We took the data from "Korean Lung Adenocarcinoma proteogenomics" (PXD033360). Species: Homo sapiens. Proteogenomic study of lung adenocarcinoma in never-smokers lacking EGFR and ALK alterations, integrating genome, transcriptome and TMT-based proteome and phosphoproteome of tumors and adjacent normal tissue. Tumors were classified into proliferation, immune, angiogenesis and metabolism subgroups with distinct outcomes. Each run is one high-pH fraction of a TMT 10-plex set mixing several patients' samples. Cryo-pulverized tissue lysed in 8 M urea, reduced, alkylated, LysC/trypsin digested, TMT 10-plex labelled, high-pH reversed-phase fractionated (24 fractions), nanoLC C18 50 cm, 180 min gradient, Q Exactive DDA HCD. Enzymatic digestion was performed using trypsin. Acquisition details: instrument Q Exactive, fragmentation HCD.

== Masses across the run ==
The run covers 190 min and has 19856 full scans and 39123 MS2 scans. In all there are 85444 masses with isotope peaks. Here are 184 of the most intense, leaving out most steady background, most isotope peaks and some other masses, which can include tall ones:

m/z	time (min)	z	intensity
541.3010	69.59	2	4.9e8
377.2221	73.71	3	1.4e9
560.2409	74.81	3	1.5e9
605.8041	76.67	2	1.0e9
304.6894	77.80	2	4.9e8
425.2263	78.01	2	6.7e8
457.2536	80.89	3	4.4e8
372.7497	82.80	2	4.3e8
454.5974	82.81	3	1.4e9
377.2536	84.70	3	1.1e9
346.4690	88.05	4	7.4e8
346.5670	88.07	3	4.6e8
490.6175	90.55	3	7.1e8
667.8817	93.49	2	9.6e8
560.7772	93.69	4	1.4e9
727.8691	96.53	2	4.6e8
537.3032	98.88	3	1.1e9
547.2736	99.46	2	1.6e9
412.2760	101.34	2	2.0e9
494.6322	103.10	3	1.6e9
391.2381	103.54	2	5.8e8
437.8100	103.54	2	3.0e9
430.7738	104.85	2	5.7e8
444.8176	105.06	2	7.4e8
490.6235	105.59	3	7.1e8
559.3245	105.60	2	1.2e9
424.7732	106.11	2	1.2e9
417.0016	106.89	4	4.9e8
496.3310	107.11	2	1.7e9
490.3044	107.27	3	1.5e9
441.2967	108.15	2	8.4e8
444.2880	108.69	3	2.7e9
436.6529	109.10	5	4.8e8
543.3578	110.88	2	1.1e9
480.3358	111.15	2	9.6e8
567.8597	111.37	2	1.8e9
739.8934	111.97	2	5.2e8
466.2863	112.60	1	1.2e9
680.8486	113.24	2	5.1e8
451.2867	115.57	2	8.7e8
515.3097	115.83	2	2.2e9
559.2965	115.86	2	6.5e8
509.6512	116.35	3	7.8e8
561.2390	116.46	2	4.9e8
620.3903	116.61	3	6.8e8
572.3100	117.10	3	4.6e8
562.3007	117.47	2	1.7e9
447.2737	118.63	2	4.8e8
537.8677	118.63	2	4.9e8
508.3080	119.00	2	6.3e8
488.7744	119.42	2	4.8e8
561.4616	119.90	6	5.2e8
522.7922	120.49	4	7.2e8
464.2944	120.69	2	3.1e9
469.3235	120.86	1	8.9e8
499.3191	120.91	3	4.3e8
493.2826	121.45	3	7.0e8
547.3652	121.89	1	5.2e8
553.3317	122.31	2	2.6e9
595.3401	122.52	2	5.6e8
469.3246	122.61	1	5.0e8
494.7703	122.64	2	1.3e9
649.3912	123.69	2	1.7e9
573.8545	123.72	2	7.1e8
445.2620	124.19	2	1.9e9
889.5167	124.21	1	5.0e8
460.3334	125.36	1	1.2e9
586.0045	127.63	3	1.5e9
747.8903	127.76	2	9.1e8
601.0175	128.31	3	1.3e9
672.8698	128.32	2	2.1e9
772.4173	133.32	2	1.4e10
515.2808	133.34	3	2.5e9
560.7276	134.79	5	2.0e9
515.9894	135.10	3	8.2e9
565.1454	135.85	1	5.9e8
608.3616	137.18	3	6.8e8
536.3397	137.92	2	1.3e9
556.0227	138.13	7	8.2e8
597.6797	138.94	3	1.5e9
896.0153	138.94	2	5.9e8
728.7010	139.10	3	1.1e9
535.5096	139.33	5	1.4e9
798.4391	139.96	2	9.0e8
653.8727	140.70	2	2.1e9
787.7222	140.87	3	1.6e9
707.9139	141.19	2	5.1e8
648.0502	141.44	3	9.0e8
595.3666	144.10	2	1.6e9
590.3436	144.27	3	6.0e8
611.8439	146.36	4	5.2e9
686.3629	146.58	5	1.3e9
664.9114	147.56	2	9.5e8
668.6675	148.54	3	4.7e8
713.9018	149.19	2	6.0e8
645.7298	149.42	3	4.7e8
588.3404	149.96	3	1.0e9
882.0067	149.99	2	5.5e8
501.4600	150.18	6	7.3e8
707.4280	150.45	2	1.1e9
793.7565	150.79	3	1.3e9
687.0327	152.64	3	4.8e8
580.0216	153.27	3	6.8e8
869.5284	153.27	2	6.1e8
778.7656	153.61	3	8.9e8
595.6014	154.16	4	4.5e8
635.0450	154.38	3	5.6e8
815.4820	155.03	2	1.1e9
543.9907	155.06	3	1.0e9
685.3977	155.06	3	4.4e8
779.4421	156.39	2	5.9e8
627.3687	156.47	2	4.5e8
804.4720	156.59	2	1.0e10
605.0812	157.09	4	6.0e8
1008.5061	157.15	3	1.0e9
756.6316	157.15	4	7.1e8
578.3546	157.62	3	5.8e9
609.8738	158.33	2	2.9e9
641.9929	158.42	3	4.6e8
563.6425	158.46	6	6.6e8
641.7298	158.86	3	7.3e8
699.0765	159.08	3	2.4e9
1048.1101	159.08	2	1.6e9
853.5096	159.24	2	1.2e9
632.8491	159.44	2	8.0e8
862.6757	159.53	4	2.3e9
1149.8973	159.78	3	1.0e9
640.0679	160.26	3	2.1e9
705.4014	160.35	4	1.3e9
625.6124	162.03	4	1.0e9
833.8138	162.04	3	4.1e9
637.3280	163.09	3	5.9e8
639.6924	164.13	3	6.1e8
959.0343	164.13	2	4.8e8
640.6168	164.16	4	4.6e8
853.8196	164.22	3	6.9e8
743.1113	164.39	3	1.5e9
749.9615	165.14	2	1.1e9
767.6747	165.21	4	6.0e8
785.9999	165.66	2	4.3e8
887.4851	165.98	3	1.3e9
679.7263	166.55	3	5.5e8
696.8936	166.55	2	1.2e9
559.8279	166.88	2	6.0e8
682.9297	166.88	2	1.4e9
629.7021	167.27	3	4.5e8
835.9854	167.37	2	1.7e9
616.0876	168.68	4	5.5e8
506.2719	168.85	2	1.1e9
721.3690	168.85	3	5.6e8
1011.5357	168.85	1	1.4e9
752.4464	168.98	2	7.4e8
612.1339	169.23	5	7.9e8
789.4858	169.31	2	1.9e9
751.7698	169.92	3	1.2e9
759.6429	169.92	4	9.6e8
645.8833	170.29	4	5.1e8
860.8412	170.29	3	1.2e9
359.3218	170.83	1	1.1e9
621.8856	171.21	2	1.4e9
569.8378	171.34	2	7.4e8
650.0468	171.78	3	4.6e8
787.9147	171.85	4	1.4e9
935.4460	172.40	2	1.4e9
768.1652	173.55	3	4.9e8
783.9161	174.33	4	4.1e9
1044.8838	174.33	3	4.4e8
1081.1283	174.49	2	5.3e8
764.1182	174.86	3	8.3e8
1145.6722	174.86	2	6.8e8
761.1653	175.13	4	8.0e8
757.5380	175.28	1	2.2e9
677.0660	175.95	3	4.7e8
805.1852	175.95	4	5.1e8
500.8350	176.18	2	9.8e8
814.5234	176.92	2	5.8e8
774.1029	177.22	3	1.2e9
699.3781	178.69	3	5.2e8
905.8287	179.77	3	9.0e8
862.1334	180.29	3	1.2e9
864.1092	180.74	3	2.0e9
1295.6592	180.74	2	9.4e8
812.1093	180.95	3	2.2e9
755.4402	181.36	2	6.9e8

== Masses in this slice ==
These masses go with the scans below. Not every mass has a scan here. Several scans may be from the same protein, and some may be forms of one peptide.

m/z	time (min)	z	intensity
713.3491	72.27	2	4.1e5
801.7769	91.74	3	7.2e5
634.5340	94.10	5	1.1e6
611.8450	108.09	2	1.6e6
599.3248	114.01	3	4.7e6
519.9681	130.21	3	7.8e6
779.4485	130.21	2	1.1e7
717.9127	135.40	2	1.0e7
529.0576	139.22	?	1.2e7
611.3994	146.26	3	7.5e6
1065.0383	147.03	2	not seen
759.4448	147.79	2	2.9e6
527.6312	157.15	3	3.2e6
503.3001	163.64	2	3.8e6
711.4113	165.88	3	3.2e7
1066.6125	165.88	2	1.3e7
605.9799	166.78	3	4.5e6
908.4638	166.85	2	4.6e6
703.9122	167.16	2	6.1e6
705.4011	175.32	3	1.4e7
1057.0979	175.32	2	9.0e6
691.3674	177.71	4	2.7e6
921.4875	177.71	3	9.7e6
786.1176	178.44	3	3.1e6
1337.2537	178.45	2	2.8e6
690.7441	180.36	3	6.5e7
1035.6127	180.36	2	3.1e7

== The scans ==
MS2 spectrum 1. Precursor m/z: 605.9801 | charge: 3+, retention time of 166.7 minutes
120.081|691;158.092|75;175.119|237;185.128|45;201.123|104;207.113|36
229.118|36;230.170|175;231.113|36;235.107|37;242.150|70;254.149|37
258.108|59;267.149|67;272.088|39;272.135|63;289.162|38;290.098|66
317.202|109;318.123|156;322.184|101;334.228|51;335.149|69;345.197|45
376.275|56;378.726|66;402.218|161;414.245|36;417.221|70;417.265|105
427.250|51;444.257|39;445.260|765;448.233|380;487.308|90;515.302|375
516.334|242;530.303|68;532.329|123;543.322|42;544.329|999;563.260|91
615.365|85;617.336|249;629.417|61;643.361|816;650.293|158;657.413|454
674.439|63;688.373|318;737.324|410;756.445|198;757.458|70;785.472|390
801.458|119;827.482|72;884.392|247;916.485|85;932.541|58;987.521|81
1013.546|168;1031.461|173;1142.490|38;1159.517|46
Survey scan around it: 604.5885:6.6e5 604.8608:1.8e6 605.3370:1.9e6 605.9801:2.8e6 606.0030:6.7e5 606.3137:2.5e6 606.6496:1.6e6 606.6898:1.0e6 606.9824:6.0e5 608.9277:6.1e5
Ranking:
1) [+229.1629]-SQVLQFFSSDIC[+57.0215]R, probability 99%
Ion assignments:
- 120.08: F immonium
- 158.09: y1-NH3
- 175.12: y1
- 201.12: int(DI-CO)
- 207.11: int(FS-CO)
- 229.12: int(DI)
- 230.17: cleaved tag
- 235.11: int(FS)
- 242.15: int(LQ)
- 272.09: int(SSD-H2O)
- 290.10: int(SSD)
- 317.20: b1
- 318.12: y2-NH3
- 335.15: y2
- 417.27: a2
- 427.25: b2-H2O
- 445.26: b2
- 448.23: y3
- 516.33: a3
- 544.33: b3
- 563.26: y4
- 629.42: a4
- 650.29: y5
- 657.41: b4
- 737.32: y6
- 785.47: b5
- 884.39: y7
- 932.54: b6
- 1031.46: y8
- 1142.49: y9-NH3
- 1159.52: y9
Likely co-fragmented peptide: [+229.1629]-DGLQLAADIASLQNR (3+, m/z 605.34): y2 289.16, b2 402.22, y3 417.22, b3 515.30, y4 530.30, y5 617.34, b4 643.36, y6 688.37, b5 756.45, y7 801.46, b6 827.48, y8 916.49, y9 987.52, b8 1013.55

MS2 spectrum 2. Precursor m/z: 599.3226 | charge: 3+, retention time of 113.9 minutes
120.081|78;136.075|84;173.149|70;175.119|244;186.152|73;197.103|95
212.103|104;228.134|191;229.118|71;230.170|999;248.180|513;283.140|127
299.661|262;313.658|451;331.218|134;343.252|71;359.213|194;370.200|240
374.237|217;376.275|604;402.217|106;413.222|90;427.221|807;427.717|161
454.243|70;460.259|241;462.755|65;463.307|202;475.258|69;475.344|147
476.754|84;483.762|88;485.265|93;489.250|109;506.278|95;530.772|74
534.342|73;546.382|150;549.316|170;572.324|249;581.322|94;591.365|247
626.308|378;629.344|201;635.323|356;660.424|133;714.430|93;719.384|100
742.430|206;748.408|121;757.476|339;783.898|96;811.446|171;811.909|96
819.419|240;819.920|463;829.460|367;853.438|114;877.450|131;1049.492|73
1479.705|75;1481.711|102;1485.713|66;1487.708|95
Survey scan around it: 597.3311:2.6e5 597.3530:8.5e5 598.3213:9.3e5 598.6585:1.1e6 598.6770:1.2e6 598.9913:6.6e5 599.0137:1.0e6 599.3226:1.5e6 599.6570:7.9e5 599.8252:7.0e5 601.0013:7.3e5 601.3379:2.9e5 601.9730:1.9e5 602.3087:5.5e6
Ranking:
1) [+229.1629]-EFEIEGDRGASK[+229.1629], probability 99%
Ion assignments:
- 120.08: F immonium
- 230.17: cleaved tag
- 331.22: a1
- 359.21: b1
- 374.24: y5^2+
- 376.28: y1
- 460.26: y7^2+
- 463.31: y2
- 506.28: b2
- 534.34: y3
- 572.32: y9-H2O^2+
- 581.32: y9^2+
- 591.37: y4
- 635.32: b3
- 719.38: y11^2+
- 748.41: b4
- 877.45: b5
- 1049.49: b7
Likely co-fragmented peptide: [+229.1629]-NLDGISHAPNAVK[+229.1629] (3+, m/z 598.68): y2 475.34, y3 546.38, b4 629.34, y4 660.42, b5 742.43, y5 757.48, b6 829.46

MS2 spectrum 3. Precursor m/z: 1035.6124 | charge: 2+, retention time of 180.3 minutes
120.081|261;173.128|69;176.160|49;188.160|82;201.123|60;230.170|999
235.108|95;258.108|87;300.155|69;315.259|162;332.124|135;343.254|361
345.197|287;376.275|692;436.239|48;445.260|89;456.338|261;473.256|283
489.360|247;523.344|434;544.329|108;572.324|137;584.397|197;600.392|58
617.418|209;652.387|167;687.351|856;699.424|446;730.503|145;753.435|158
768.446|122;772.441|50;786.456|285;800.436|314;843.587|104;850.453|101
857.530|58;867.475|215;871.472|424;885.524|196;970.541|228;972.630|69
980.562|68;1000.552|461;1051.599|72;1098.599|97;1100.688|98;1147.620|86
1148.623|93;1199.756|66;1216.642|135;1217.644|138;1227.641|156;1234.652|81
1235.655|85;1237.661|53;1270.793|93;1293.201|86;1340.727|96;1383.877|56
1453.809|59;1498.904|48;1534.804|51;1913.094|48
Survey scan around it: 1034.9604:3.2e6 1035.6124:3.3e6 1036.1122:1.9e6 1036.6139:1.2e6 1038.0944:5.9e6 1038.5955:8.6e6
Ranking:
1) [+229.1629]-DQVDIAVQELLQLK[+229.1629], probability 99%
Ion assignments:
- 230.17: cleaved tag
- 258.11: int(QE)
- 300.16: int(DIA)
- 345.20: b1
- 376.28: y1
- 445.26: a2
- 473.26: b2
- 489.36: y2
- 544.33: a3
- 572.32: b3
- 617.42: y3
- 687.35: b4
- 730.50: y4
- 772.44: a5
- 800.44: b5
- 843.59: y5
- 871.47: b6
- 970.54: b7
- 972.63: y6
- 1098.60: b8
- 1100.69: y7
- 1199.76: y8
- 1227.64: b9
- 1270.79: y9
- 1340.73: b10
- 1383.88: y10
- 1453.81: b11
- 1498.90: y11

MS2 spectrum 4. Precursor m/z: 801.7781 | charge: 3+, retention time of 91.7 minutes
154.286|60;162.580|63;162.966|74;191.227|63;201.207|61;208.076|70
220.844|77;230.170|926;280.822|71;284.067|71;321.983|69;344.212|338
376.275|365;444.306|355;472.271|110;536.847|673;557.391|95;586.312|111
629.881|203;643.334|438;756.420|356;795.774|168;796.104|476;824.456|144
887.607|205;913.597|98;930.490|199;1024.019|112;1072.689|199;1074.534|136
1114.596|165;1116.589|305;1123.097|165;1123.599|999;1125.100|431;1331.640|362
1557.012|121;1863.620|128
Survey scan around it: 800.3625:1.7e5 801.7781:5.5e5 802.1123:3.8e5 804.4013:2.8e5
Ranking:
1) [+229.1629]-NQGGGLSSSGAGEGQGPK[+229.1629]K[+229.1629], probability 99%
Ion assignments:
- 230.17: cleaved tag
- 344.21: b1
- 376.28: y1
- 444.31: y4^2+
- 472.27: b2
- 536.85: y6^2+
- 586.31: b4
- 629.88: y8^2+
- 643.33: b5
- 756.42: b6
- 795.77: parent-H2O^3+
- 796.10: parent-NH3^3+
- 824.46: y13^2+
- 887.61: y4
- 930.49: b8
- 1072.69: y6
- 1074.53: b10
- 1331.64: b13

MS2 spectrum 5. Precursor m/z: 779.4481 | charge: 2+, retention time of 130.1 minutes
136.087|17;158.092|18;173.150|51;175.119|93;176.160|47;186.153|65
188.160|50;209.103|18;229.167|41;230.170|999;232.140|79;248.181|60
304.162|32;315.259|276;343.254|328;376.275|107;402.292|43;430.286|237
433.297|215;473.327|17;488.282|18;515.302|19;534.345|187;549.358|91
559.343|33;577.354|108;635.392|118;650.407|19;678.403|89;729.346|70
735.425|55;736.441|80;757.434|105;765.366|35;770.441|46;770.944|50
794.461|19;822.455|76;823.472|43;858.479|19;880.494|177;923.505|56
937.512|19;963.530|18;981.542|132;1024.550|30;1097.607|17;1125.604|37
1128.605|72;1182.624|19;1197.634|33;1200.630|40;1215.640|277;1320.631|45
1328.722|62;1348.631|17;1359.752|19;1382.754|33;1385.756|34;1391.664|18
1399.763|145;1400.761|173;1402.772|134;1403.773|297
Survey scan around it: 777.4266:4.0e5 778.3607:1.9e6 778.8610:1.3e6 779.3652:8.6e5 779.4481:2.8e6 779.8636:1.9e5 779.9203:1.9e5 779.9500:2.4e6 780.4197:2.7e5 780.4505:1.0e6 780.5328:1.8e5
Ranking:
1) [+229.1629]-ISFTGSTTTGK[+229.1629], probability 99%
Ion assignments:
- 230.17: cleaved tag
- 315.26: a1
- 343.25: b1
- 376.28: y1
- 402.29: a2
- 430.29: b2
- 433.30: y2
- 534.35: y3
- 549.36: a3
- 559.34: b3-H2O
- 577.35: b3
- 635.39: y4
- 650.41: a4
- 678.40: b4
- 735.43: b5
- 736.44: y5
- 770.44: parent-H2O^2+
- 770.94: parent-H2O^2+ isotope
- 794.46: a6
- 822.46: b6
- 823.47: y6
- 880.49: y7
- 923.51: b7
- 963.53: y8-H2O
- 981.54: y8
- 1024.55: b8
- 1097.61: a9
- 1125.60: b9
- 1128.61: y9
- 1182.62: b10
- 1197.63: y10-H2O
- 1215.64: y10

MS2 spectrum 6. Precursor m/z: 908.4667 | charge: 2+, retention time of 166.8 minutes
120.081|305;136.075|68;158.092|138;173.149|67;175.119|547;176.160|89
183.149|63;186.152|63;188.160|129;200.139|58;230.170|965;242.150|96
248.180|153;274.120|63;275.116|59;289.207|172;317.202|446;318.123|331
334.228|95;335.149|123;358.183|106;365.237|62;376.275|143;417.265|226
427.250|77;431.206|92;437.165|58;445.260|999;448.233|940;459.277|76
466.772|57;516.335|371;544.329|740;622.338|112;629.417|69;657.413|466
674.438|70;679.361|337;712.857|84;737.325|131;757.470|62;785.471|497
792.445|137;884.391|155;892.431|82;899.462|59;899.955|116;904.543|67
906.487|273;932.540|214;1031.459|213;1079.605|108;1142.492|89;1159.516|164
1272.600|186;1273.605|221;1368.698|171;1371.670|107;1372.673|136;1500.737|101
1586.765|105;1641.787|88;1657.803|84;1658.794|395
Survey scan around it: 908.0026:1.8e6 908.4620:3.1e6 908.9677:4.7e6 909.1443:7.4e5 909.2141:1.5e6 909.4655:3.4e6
Same neutral mass as scan 1, at another charge and at about the same time. Recurring here: scan 1's b6, y1, y2, y3, y6, y7, y8 and y9.
Ranking:
1) [+229.1629]-SQVLQFFSSDIC[+57.0215]R, probability 99%
Ion assignments:
- 120.08: F immonium
- 158.09: y1-NH3
- 175.12: y1
- 230.17: cleaved tag
- 242.15: int(LQ)
- 274.12: int(IC[+57.0215])
- 289.21: a1
- 317.20: b1
- 318.12: y2-NH3
- 335.15: y2
- 417.27: a2
- 427.25: b2-H2O
- 431.21: y3-NH3
- 437.17: int(FSSD)
- 445.26: b2
- 448.23: y3
- 516.34: a3
- 544.33: b3
- 629.42: a4
- 657.41: b4
- 737.33: y6
- 785.47: b5
- 884.39: y7
- 899.46: parent-H2O^2+
- 899.96: parent-NH3^2+
- 904.54: a6
- 932.54: b6
- 1031.46: y8
- 1079.61: b7
- 1142.49: y9-NH3
- 1159.52: y9
- 1272.60: y10
- 1273.61: y10 isotope
- 1368.70: b10
- 1371.67: y11
- 1372.67: y11 isotope

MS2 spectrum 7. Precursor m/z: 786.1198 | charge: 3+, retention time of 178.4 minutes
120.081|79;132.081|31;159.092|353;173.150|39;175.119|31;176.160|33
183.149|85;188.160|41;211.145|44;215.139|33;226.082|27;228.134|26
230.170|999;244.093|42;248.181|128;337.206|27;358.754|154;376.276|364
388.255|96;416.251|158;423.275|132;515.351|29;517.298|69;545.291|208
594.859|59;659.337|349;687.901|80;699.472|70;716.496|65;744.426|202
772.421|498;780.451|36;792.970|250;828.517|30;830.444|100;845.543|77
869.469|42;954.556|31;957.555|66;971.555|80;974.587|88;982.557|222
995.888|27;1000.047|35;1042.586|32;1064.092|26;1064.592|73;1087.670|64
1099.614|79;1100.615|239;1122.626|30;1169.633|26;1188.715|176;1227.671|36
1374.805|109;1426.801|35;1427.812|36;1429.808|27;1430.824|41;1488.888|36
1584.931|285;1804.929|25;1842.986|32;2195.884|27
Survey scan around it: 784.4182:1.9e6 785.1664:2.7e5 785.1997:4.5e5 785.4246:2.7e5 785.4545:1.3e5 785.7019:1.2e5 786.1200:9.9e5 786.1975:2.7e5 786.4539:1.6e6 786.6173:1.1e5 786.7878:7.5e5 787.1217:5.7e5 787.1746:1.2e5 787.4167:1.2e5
Ranking:
1) [+229.1629]-WENLPLWTLEEALRK[+229.1629], probability 99%
Ion assignments:
- 159.09: W immonium
- 183.15: int(LP-CO)
- 211.15: int(LP)
- 215.14: int(TL)
- 226.08: int(EN-H2O)
- 228.13: int(NL)
- 230.17: cleaved tag
- 244.09: int(EN)
- 358.75: y4^2+
- 376.28: y1
- 388.26: a1
- 416.25: b1
- 423.28: y5^2+
- 515.35: y2-NH3
- 517.30: a2
- 545.29: b2
- 594.86: y8^2+
- 659.34: b3
- 687.90: y9^2+
- 699.47: y4-NH3
- 716.50: y4
- 744.43: a4
- 772.42: b4
- 780.45: parent-NH3^3+
- 792.97: y11^2+
- 828.52: y5-NH3
- 845.54: y5
- 869.47: b5
- 954.56: a6
- 957.56: y6-NH3
- 974.59: y6
- 982.56: b6
- 1087.67: y7
- 1188.72: y8
- 1374.81: y9
- 1584.93: y11

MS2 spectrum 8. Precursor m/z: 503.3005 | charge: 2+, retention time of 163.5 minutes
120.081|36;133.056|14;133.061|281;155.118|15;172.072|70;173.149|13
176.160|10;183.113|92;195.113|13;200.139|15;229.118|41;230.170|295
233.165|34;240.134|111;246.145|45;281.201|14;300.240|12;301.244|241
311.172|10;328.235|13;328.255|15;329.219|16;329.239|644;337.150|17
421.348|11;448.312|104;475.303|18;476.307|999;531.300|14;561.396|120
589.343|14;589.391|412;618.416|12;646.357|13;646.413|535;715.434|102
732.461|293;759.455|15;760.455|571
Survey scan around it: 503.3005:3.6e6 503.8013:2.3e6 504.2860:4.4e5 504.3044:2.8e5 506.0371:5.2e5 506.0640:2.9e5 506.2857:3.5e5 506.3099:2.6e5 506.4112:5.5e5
Ranking:
1) [+229.1629]-VFIGNLN, probability 98%
Ion assignments:
- 120.08: F immonium
- 133.06: y1
- 172.07: int(GN)
- 229.12: y2-NH3
- 230.17: cleaved tag
- 246.15: y2
- 301.24: a1
- 329.24: b1
- 448.31: a2
- 476.31: b2
- 561.40: a3
- 589.39: b3
- 618.42: a4
- 646.41: b4
- 732.46: a5
- 760.46: b5

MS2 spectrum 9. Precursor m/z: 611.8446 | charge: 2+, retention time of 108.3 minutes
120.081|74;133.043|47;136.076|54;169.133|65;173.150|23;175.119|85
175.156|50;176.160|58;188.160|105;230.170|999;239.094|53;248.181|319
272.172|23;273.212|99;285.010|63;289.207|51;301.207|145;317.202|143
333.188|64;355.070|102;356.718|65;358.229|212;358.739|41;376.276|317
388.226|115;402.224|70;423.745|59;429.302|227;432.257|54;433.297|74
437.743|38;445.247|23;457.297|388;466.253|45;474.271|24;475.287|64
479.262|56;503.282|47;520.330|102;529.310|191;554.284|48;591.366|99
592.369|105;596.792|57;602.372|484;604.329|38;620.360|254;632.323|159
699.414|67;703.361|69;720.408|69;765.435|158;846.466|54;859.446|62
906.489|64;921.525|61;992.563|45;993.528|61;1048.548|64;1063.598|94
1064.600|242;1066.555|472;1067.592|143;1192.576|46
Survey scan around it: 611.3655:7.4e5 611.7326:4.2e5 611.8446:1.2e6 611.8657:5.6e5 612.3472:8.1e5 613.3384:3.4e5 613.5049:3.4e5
Ranking:
1) [+229.1629]-SWEASGK[+229.1629], probability 99%
Ion assignments:
- 230.17: cleaved tag
- 289.21: a1
- 317.20: b1
- 376.28: y1
- 433.30: y2
- 475.29: a2
- 503.28: b2
- 520.33: y3
- 591.37: y4
- 604.33: a3
- 632.32: b3
- 703.36: b4
- 720.41: y5
- 906.49: y6
Likely co-fragmented peptide: [+229.1629]-RGSLC[+57.0215]ATC[+57.0215]GLPVTGR (3+, m/z 611.99): y1 175.12, y3 333.19, y4 432.26, y5 529.31, y7 699.41, y8 859.45, b9 1192.58

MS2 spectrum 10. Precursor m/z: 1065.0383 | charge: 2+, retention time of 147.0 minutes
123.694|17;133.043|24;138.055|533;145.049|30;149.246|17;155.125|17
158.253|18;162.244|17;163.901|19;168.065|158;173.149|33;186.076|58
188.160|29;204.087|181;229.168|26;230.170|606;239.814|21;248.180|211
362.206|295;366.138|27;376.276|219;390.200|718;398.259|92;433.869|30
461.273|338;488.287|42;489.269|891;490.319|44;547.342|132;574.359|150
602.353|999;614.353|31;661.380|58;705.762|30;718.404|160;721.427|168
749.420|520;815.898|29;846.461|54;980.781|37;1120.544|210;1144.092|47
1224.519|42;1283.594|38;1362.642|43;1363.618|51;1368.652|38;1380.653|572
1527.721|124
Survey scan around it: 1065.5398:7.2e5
Ranking:
1) [+229.1629]-C[+57.0215]VLFPYGGC[+57.0215]QGNGNK[+229.1629], probability 99%
Ion assignments:
- 133.04: C(cam) immonium
- 230.17: cleaved tag
- 362.21: a1
- 376.28: y1
- 390.20: b1
- 461.27: a2
- 489.27: b2
- 490.32: y2
- 547.34: y3
- 574.36: a3
- 602.35: b3
- 661.38: y4
- 718.40: y5
- 721.43: a4
- 749.42: b4
- 1120.54: y9
- 1363.62: y11-NH3
- 1380.65: y11
- 1527.72: y12

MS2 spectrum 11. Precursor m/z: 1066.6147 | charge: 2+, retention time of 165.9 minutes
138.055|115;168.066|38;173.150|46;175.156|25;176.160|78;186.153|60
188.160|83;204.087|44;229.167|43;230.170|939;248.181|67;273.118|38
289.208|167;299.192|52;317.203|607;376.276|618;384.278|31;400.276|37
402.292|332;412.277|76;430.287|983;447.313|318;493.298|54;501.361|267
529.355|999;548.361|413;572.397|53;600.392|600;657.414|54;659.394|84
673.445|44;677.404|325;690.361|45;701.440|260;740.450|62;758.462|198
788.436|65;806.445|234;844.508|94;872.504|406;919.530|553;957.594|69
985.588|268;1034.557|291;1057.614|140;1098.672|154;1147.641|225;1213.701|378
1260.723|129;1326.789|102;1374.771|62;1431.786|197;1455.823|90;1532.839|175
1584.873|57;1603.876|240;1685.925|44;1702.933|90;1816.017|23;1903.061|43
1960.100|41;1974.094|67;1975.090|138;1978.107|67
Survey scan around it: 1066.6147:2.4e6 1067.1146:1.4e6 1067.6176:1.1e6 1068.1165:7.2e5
Ranking:
1) [+229.1629]-SLVATGNLLDLEETAK[+229.1629], probability 99%
Ion assignments:
- 230.17: cleaved tag
- 273.12: int(TGN)
- 289.21: a1
- 317.20: b1
- 376.28: y1
- 402.29: a2
- 412.28: b2-H2O
- 430.29: b2
- 447.31: y2
- 501.36: a3
- 529.36: b3
- 548.36: y3
- 572.40: a4
- 600.39: b4
- 659.39: y4-H2O
- 673.45: a5
- 677.40: y4
- 701.44: b5
- 740.45: b6-H2O
- 758.46: b6
- 788.44: y5-H2O
- 806.45: y5
- 844.51: a7
- 872.50: b7
- 919.53: y6
- 957.59: a8
- 985.59: b8
- 1034.56: y7
- 1057.61: parent-H2O^2+
- 1098.67: b9
- 1147.64: y8
- 1213.70: b10
- 1260.72: y9
- 1326.79: b11
- 1374.77: y10
- 1431.79: y11
- 1455.82: b12
- 1532.84: y12
- 1584.87: b13
- 1603.88: y13
- 1685.93: b14
- 1702.93: y14
- 1816.02: y15

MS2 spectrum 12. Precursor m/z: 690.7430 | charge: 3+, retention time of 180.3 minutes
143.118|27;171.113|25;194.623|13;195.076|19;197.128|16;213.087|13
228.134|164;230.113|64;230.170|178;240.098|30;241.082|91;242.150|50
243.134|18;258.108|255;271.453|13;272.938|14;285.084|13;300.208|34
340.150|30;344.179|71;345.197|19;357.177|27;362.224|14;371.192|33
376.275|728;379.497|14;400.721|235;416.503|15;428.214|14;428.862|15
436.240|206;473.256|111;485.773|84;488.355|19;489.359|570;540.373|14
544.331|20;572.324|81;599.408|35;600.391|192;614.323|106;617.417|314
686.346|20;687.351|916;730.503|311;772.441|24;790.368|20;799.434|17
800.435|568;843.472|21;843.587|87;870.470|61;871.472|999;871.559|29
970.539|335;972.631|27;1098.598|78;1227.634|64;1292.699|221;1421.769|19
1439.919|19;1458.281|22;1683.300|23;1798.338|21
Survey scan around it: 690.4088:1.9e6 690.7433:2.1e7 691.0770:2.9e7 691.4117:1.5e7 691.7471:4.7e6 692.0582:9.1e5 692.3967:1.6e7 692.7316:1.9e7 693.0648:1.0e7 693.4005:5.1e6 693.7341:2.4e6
Same neutral mass as scan 3, in a different charge state and at about the same time. Recurring here: scan 3's b8, b9, y1, y2, y3, y4, y5 and y6.
Ranking:
1) [+229.1629]-DQVDIAVQELLQLK[+229.1629], probability 99%
Ion assignments:
- 143.12: int(AV-CO)
- 171.11: int(AV)
- 228.13: int(QV)
- 230.11: int(QE-CO)
- 230.17: cleaved tag
- 240.10: int(QE-H2O)
- 242.15: int(LQ)
- 243.13: int(EL)
- 258.11: int(QE)
- 345.20: b1
- 357.18: int(VQE)
- 371.19: int(QEL)
- 376.28: y1
- 428.21: int(AVQE)
- 473.26: b2
- 489.36: y2
- 544.33: a3
- 572.32: b3
- 599.41: y3-H2O
- 617.42: y3
- 687.35: b4
- 730.50: y4
- 772.44: a5
- 800.44: b5
- 843.47: a6
- 843.59: y5
- 871.47: b6
- 970.54: b7
- 972.63: y6
- 1098.60: b8
- 1227.63: b9

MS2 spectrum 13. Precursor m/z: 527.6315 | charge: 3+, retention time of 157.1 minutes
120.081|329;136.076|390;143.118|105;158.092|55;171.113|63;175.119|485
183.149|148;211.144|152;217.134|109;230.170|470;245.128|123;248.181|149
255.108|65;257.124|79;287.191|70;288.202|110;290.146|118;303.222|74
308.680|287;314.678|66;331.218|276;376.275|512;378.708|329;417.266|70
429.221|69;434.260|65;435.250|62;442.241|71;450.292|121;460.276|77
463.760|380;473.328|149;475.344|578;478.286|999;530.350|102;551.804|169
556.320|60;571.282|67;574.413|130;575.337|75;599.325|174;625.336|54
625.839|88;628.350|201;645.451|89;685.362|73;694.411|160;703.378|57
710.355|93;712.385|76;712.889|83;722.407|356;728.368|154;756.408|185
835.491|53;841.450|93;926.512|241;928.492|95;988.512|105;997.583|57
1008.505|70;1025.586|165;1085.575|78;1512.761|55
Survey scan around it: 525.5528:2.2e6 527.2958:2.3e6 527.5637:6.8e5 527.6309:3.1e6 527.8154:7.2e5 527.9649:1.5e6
Ranking:
1) [+229.1629]-TFPFLEGLRDR as its M+1 isotope, probability 99%
Ion assignments:
- 120.08: F immonium
- 158.09: y1-NH3
- 175.12: y1
- 230.17: cleaved tag
- 290.15: y2
- 303.22: a1
- 308.68: y5^2+
- 331.22: b1
- 429.22: y3-NH3
- 442.24: int(GLRD)
- 450.29: a2
- 460.28: b2-H2O
- 478.29: b2
- 551.80: y9^2+
- 575.34: b3
- 599.33: y5-NH3
- 625.34: y10^2+
- 625.84: y10^2+ isotope
- 694.41: a4
- 722.41: b4
- 728.37: y6-NH3
- 835.49: b5
- 841.45: y7-NH3
- 988.51: y8-NH3
- 1085.58: y9-NH3

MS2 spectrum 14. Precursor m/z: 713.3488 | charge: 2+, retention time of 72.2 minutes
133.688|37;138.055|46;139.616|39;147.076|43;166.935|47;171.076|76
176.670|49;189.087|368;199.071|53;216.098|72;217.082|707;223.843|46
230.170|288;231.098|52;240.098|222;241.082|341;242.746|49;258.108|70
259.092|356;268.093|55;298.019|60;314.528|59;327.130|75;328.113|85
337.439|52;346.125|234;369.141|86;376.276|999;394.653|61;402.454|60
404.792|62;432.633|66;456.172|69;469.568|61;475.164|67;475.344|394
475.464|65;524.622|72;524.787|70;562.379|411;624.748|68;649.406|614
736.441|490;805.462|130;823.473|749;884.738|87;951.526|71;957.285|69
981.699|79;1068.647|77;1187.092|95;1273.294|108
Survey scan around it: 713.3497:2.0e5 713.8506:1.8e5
Ranking:
1) SEEEQSSSSVK[+229.1629], probability 99%
Ion assignments:
- 189.09: a2
- 199.07: b2-H2O
- 216.10: int(QS)
- 217.08: b2
- 230.17: cleaved tag
- 231.10: int(EE-CO)
- 240.10: int(EQ-H2O)
- 241.08: int(EE-H2O)
- 258.11: int(EQ)
- 259.09: int(EE)
- 328.11: b3-H2O
- 346.13: b3
- 376.28: y1
- 475.16: b4
- 475.34: y2
- 562.38: y3
- 649.41: y4
- 736.44: y5
- 805.46: y6-H2O
- 823.47: y6
- 951.53: y7

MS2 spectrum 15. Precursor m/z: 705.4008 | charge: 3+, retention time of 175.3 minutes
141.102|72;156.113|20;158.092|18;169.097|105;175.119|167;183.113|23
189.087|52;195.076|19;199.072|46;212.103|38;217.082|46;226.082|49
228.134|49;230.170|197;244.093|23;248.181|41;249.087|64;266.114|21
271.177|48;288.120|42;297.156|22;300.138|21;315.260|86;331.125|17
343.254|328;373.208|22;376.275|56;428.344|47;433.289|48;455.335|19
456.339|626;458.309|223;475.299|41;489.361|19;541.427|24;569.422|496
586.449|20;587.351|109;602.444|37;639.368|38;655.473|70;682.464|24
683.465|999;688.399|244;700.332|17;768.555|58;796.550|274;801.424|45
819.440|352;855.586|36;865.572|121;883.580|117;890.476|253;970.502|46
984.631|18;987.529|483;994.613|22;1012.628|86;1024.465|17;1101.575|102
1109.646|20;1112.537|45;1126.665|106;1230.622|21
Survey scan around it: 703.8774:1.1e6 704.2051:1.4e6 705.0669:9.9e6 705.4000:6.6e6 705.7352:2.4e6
Ranking:
1) [+229.1629]-LLLNLSENPAMTEGLLR as its M+1 isotope, probability 99%
Ion assignments:
- 141.10: int(PA-CO)
- 158.09: y1-NH3
- 169.10: int(PA)
- 175.12: y1
- 189.09: int(SE-CO)
- 199.07: int(SE-H2O)
- 212.10: int(NP)
- 217.08: int(SE)
- 226.08: int(EN-H2O)
- 228.13: int(LN)
- 230.17: cleaved tag
- 244.09: int(EN)
- 271.18: y2-NH3
- 288.12: int(TEG)
- 300.14: int(PAM)
- 315.26: a1
- 331.13: int(SEN)
- 343.25: b1
- 428.34: a2
- 456.34: b2
- 458.31: y4
- 541.43: a3
- 569.42: b3
- 587.35: y5
- 655.47: a4
- 683.47: b4
- 688.40: y6
- 768.56: a5
- 796.55: b5
- 801.42: y7-H2O
- 819.44: y7
- 855.59: a6
- 865.57: b6-H2O
- 883.58: b6
- 890.48: y8
- 970.50: y9-NH3
- 984.63: a7
- 987.53: y9
- 994.61: b7-H2O
- 1012.63: b7
- 1101.58: y10
- 1109.65: b8-NH3
- 1126.67: b8
- 1230.62: y11

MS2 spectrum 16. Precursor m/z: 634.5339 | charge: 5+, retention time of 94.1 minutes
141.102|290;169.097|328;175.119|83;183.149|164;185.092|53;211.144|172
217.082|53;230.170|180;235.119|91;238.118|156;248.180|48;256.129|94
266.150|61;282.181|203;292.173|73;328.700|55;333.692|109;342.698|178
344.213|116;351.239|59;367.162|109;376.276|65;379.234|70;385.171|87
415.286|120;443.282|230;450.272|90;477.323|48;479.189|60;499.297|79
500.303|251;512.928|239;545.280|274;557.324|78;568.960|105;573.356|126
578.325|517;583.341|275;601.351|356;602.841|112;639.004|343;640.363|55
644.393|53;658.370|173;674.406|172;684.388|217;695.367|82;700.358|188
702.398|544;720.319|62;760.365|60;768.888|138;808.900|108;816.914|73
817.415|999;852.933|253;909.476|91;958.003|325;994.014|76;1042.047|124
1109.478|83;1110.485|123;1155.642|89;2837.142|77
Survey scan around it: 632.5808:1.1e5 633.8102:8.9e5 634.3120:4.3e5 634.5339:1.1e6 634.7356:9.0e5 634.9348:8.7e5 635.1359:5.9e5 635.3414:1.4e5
Ranking:
1) [+229.1629]-GGVGTTPASEPAPLAPHEDHQQRETK[+229.1629], probability 99%
Ion assignments:
- 141.10: int(PA-CO)
- 169.10: int(PA)
- 183.15: int(PL-CO)
- 211.14: int(PL)
- 217.08: int(SE)
- 230.17: cleaved tag
- 235.12: int(PH)
- 238.12: int(PAS-H2O)
- 256.13: int(PAS)
- 266.15: int(PAP)
- 282.18: int(APL)
- 344.21: b2
- 376.28: y1
- 379.23: int(PAPL)
- 385.17: int(PASE)
- 415.29: a3
- 443.28: b3
- 450.27: int(PAPLA)
- 477.32: y2
- 479.19: int(PHED)
- 500.30: b4
- 512.93: y10^3+
- 545.28: y11^3+
- 568.96: y12^3+
- 573.36: a5
- 578.33: y7^2+
- 583.34: b5-H2O
- 601.35: b5
- 639.00: y14^3+
- 674.41: a6
- 684.39: b6-H2O
- 700.36: y9^2+
- 702.40: b6
- 768.89: y10^2+
- 808.90: y11-NH3^2+
- 817.42: y11^2+
- 852.93: y12^2+
- 909.48: y13^2+
- 958.00: y14^2+
- 1042.05: y16^2+
- 1155.64: y7

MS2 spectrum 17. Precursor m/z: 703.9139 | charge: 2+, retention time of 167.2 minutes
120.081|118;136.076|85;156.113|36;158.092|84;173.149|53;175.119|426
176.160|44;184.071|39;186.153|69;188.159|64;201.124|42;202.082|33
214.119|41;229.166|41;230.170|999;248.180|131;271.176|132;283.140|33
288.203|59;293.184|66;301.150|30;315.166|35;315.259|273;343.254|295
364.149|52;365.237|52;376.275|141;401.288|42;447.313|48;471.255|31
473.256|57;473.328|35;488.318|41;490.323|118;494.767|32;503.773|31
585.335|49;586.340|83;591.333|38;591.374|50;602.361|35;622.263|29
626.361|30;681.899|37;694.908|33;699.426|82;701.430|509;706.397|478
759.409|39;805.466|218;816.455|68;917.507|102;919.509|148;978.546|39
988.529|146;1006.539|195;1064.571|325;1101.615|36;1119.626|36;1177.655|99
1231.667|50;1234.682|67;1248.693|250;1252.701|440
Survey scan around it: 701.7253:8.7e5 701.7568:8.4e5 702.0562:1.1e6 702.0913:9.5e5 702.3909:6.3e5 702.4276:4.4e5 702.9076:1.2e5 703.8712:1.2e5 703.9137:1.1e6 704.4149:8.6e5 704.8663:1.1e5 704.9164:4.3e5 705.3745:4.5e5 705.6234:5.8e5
Ranking:
1) [+229.1629]-IFTDVNSILR, probability 99%
Ion assignments:
- 120.08: F immonium
- 158.09: y1-NH3
- 175.12: y1
- 184.07: int(NS-H2O)
- 201.12: int(SI)
- 202.08: int(NS)
- 214.12: int(VN)
- 230.17: cleaved tag
- 271.18: y2-NH3
- 283.14: int(VNS-H2O)
- 288.20: y2
- 301.15: int(VNS)
- 315.17: int(NSI)
- 315.26: a1
- 343.25: b1
- 364.15: int(FTD)
- 401.29: y3
- 488.32: y4
- 490.32: b2
- 585.34: y5-NH3
- 591.37: b3
- 602.36: y5
- 694.91: parent-H2O^2+
- 701.43: y6
- 706.40: b4
- 805.47: b5
- 816.46: y7
- 917.51: y8
- 919.51: b6
- 978.55: a7
- 988.53: b7-H2O
- 1006.54: b7
- 1064.57: y9
- 1101.62: b8-H2O
- 1119.63: b8

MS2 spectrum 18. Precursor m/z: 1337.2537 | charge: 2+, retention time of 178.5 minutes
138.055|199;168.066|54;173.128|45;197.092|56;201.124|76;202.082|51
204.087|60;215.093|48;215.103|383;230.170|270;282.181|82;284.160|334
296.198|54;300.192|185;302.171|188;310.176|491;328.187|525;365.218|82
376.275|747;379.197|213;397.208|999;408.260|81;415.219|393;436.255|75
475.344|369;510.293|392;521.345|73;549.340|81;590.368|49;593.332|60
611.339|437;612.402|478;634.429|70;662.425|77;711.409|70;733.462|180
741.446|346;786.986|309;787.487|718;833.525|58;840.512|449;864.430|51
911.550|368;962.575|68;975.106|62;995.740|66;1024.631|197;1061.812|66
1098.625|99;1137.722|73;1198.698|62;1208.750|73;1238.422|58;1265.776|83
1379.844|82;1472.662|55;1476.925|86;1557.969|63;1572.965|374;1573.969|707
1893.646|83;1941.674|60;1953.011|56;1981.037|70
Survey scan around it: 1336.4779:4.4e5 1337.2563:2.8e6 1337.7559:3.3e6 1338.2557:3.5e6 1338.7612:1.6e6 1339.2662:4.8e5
Ranking:
1) [+42.0106]-ATLSLTVNSGDPPLGALLAVEHVK[+229.1629], probability 99%
Ion assignments:
- 173.13: int(LS-CO)
- 197.09: b2-H2O
- 201.12: int(LS)
- 202.08: int(NS)
- 215.10: b2
- 230.17: cleaved tag
- 284.16: int(TLS-H2O)
- 300.19: a3
- 302.17: int(TLS)
- 310.18: b3-H2O
- 328.19: b3
- 365.22: int(PPLG)
- 376.28: y1
- 397.21: b4-H2O
- 415.22: b4
- 436.26: int(PPLGA)
- 475.34: y2
- 510.29: b5-H2O
- 549.34: int(PPLGAL)
- 611.34: b6-H2O
- 612.40: y3
- 741.45: y4
- 786.99: y13^2+
- 840.51: y5
- 911.55: y6
- 1024.63: y7
- 1137.72: y8
- 1208.75: y9
- 1265.78: y10
- 1572.97: y13
- 1573.97: y13 isotope

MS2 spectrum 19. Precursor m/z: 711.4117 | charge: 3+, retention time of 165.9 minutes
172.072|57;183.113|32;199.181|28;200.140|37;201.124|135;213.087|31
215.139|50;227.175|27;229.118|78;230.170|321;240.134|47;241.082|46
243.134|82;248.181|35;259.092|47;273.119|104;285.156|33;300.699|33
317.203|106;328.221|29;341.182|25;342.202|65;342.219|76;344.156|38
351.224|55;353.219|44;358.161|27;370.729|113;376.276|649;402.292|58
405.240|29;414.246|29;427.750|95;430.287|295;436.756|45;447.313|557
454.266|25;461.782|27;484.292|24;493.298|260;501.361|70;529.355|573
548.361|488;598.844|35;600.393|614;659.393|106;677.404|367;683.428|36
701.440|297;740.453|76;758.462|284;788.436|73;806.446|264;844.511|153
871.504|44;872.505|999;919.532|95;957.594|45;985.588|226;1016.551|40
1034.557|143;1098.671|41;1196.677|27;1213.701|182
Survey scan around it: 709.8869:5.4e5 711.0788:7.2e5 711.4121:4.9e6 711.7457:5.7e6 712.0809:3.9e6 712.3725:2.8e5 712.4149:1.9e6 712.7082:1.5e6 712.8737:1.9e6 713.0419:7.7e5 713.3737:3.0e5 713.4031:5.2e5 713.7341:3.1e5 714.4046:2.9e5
The same neutral mass as scan 11, in a different charge state and at about the same time. The peaks in common include that scan's b10, y1, y2, y3, y4, y5, y6 and y7.
Ranking:
1) [+229.1629]-SLVATGNLLDLEETAK[+229.1629], probability 99%
Ion assignments:
- 172.07: int(GN)
- 199.18: int(LL-CO)
- 201.12: int(LD-CO)
- 215.14: int(LE-CO)
- 227.18: int(LL)
- 229.12: int(LD)
- 230.17: cleaved tag
- 241.08: int(EE-H2O)
- 243.13: int(LE)
- 259.09: int(EE)
- 273.12: int(TGN)
- 285.16: int(GNL)
- 317.20: b1
- 342.20: int(LLD)
- 344.16: int(ATGN)
- 358.16: int(DLE)
- 376.28: y1
- 402.29: a2
- 430.29: b2
- 447.31: y2
- 501.36: a3
- 529.36: b3
- 548.36: y3
- 600.39: b4
- 659.39: y4-H2O
- 677.40: y4
- 683.43: b5-H2O
- 701.44: b5
- 740.45: b6-H2O
- 758.46: b6
- 788.44: y5-H2O
- 806.45: y5
- 844.51: a7
- 872.51: b7
- 919.53: y6
- 957.59: a8
- 985.59: b8
- 1016.55: y7-H2O
- 1034.56: y7
- 1098.67: b9
- 1196.68: b10-NH3
- 1213.70: b10

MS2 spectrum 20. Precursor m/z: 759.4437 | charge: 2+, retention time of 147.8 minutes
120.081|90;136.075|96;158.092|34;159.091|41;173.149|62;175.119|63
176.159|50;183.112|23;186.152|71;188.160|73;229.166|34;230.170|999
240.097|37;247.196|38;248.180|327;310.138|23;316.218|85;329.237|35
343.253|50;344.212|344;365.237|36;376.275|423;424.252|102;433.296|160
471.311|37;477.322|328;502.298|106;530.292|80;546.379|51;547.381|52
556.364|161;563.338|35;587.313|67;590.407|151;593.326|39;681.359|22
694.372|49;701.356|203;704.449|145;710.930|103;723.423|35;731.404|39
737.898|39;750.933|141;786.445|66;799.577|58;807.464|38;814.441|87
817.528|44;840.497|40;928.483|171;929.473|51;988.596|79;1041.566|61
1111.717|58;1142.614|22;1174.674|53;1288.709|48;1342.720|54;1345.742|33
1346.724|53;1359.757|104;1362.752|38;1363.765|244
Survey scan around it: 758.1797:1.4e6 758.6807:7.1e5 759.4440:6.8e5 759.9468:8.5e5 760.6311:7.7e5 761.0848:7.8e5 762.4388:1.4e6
Ranking:
1) [+229.1629]-NWGNLNITK[+229.1629], probability 99%
Ion assignments:
- 159.09: W immonium
- 230.17: cleaved tag
- 316.22: a1
- 344.21: b1
- 376.28: y1
- 477.32: y2
- 502.30: a2
- 530.29: b2
- 587.31: b3
- 590.41: y3
- 701.36: b4
- 704.45: y4
- 750.93: parent-NH3^2+
- 786.45: a5
- 814.44: b5
- 817.53: y5
- 928.48: b6
- 988.60: y7
- 1041.57: b7
- 1142.61: b8
- 1174.67: y8

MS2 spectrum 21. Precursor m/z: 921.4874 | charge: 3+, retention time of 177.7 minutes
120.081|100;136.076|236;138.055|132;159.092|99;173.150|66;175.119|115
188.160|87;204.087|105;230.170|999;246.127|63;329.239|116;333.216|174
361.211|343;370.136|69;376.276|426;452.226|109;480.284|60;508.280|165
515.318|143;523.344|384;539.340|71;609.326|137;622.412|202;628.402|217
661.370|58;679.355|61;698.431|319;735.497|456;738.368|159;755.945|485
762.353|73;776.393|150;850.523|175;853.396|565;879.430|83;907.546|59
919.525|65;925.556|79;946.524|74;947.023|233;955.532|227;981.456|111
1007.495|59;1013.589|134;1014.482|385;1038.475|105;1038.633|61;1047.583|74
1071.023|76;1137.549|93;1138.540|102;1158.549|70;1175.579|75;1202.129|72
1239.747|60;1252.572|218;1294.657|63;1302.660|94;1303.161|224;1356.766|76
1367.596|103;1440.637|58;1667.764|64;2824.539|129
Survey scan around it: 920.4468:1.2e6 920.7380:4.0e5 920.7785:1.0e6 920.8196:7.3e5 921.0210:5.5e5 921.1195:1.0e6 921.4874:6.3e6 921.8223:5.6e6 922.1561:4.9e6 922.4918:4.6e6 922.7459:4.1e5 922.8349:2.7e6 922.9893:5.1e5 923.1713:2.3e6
Ranking:
1) [+229.1629]-MFTEDQGVDDRLLYDIVFK[+229.1629], probability 99%
Ion assignments:
- 120.08: F immonium
- 136.08: Y immonium
- 230.17: cleaved tag
- 333.22: a1
- 361.21: b1
- 376.28: y1
- 480.28: a2
- 508.28: b2
- 523.34: y2
- 609.33: b3
- 622.41: y3
- 698.43: y9^2+
- 735.50: y4
- 738.37: b4
- 755.95: y10^2+
- 762.35: b11^2+
- 850.52: y5
- 853.40: b5
- 946.52: y14-H2O^2+
- 947.02: y14-NH3^2+
- 955.53: y14^2+
- 981.46: b6
- 1013.59: y6
- 1014.48: b15^2+
- 1038.48: b7
- 1071.02: b16^2+
- 1137.55: b8
- 1239.75: y8
- 1252.57: b9
- 1367.60: b10

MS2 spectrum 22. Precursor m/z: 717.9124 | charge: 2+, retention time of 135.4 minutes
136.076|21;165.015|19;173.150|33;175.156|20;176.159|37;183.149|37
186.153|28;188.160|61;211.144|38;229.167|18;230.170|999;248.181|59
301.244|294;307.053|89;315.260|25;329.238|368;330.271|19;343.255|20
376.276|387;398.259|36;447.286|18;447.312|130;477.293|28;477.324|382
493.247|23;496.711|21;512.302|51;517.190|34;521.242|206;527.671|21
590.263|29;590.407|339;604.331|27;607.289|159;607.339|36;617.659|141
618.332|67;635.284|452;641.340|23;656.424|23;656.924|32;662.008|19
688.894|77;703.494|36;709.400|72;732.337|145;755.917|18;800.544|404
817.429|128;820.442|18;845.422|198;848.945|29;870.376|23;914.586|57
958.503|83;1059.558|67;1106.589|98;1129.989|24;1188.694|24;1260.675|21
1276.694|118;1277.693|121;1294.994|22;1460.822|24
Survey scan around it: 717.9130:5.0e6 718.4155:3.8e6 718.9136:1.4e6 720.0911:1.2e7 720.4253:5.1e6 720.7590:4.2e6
Ranking:
1) [+229.1629]-MC[+57.0215]NPIITK[+229.1629], probability 99%
Ion assignments:
- 183.15: int(PI-CO)
- 211.14: int(PI)
- 230.17: cleaved tag
- 376.28: y1
- 477.32: y2
- 493.25: a2
- 521.24: b2
- 590.41: y3
- 607.29: a3
- 635.28: b3
- 703.49: y4
- 709.40: parent-NH3^2+
- 732.34: b4
- 800.54: y5
- 817.43: a5
- 845.42: b5
- 914.59: y6
- 958.50: b6
- 1059.56: b7

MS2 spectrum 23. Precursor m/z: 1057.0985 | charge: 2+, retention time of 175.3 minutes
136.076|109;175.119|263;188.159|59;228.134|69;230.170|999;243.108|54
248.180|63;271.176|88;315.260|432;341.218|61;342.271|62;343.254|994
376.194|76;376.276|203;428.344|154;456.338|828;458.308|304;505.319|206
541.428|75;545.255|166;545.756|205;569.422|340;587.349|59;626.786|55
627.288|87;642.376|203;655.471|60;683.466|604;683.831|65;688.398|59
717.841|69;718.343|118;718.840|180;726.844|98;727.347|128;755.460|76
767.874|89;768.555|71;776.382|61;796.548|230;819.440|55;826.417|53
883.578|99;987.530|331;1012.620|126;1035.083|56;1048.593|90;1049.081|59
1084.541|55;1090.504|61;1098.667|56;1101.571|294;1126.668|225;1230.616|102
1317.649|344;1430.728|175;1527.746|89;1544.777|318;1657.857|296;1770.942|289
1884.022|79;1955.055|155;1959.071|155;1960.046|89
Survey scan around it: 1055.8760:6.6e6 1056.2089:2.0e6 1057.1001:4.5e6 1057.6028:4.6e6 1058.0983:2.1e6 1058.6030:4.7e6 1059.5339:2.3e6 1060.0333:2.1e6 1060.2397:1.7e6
Ranking:
1) [+229.1629]-LLLNLSENPAMTEGLLR, probability 99%
Ion assignments:
- 175.12: y1
- 228.13: int(LN)
- 230.17: cleaved tag
- 271.18: y2-NH3
- 315.26: a1
- 341.22: int(LLN)
- 343.25: b1
- 428.34: a2
- 456.34: b2
- 458.31: y4
- 541.43: a3
- 569.42: b3
- 587.35: y5
- 655.47: a4
- 683.47: b4
- 688.40: y6
- 768.56: a5
- 796.55: b5
- 819.44: y7
- 883.58: b6
- 987.53: y9
- 1012.62: b7
- 1048.59: parent-NH3^2+
- 1084.54: y10-NH3
- 1098.67: a8
- 1101.57: y10
- 1126.67: b8
- 1230.62: y11
- 1317.65: y12
- 1430.73: y13
- 1527.75: y14-NH3
- 1544.78: y14
- 1657.86: y15
- 1770.94: y16

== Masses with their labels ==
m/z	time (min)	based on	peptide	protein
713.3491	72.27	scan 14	SEEEQSSSSVK[+229.1629]	HNRNPC
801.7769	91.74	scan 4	[+229.1629]-NQGGGLSSSGAGEGQGPK[+229.1629]K[+229.1629]	EPRS1
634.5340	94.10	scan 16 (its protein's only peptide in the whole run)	[+229.1629]-GGVGTTPASEPAPLAPHEDHQQRETK[+229.1629]	CLMN (rests on one peptide)
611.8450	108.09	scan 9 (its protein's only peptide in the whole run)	[+229.1629]-SWEASGK[+229.1629]	CAPRIN2 (rests on one peptide)
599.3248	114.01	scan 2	[+229.1629]-EFEIEGDRGASK[+229.1629]	SP100
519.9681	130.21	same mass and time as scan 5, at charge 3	[+229.1629]-ISFTGSTTTGK[+229.1629]	ALDH5A1
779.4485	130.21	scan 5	[+229.1629]-ISFTGSTTTGK[+229.1629]	ALDH5A1
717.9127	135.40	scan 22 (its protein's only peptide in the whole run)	[+229.1629]-MC[+57.0215]NPIITK[+229.1629]	HSPA1L (rests on one peptide)
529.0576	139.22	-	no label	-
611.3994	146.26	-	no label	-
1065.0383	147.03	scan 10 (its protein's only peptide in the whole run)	[+229.1629]-C[+57.0215]VLFPYGGC[+57.0215]QGNGNK[+229.1629]	AMBP (rests on one peptide)
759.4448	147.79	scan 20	[+229.1629]-NWGNLNITK[+229.1629]	EPRS1
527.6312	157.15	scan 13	[+229.1629]-TFPFLEGLRDR as its M+1 isotope	SP100 (or a close relative)
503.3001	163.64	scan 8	[+229.1629]-VFIGNLN	HNRNPC (or a close relative)
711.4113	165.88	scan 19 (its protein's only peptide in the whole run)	[+229.1629]-SLVATGNLLDLEETAK[+229.1629]	LDLRAP1 (rests on one peptide)
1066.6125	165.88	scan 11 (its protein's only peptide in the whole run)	[+229.1629]-SLVATGNLLDLEETAK[+229.1629]	LDLRAP1 (rests on one peptide)
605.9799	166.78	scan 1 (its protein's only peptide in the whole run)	[+229.1629]-SQVLQFFSSDIC[+57.0215]R	CD36 (rests on one peptide)
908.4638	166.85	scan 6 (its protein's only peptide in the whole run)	[+229.1629]-SQVLQFFSSDIC[+57.0215]R	CD36 (rests on one peptide)
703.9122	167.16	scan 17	[+229.1629]-IFTDVNSILR	EPRS1
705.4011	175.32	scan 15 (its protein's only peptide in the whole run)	[+229.1629]-LLLNLSENPAMTEGLLR as its M+1 isotope	ARMC10 (rests on one peptide)
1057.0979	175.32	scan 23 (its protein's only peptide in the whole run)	[+229.1629]-LLLNLSENPAMTEGLLR	ARMC10 (rests on one peptide)
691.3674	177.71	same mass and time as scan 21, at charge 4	[+229.1629]-MFTEDQGVDDRLLYDIVFK[+229.1629]	SP100
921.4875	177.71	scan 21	[+229.1629]-MFTEDQGVDDRLLYDIVFK[+229.1629]	SP100
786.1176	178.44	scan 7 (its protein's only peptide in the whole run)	[+229.1629]-WENLPLWTLEEALRK[+229.1629]	TENT4B (rests on one peptide)
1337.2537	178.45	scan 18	[+42.0106]-ATLSLTVNSGDPPLGALLAVEHVK[+229.1629]	EPRS1
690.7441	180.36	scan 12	[+229.1629]-DQVDIAVQELLQLK[+229.1629]	EPRS1
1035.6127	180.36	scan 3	[+229.1629]-DQVDIAVQELLQLK[+229.1629]	EPRS1

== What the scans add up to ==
- Scans 2, 13 and 21: 3 peptides of Nuclear autoantigen Sp-100 (SP100, P23497). These scans cover residues 37-55, 71-81 and 642-653 of its 879 residues. 1 of the peptides could also come from a close relative.
- Scans 3, 4, 12, 17, 18 and 20: 5 peptides of Bifunctional glutamate/proline--tRNA ligase (EPRS1, P07814). These scans cover residues 2-25, 47-56, 570-578, 926-939 and 992-1010 of its 1512 residues.
- Scans 8 and 14: 2 peptides of Heterogeneous nuclear ribonucleoproteins C1/C2 (HNRNPC, P07910). These scans cover residues 18-24 and 233-243 of its 306 residues. 1 of the peptides could also come from a close relative.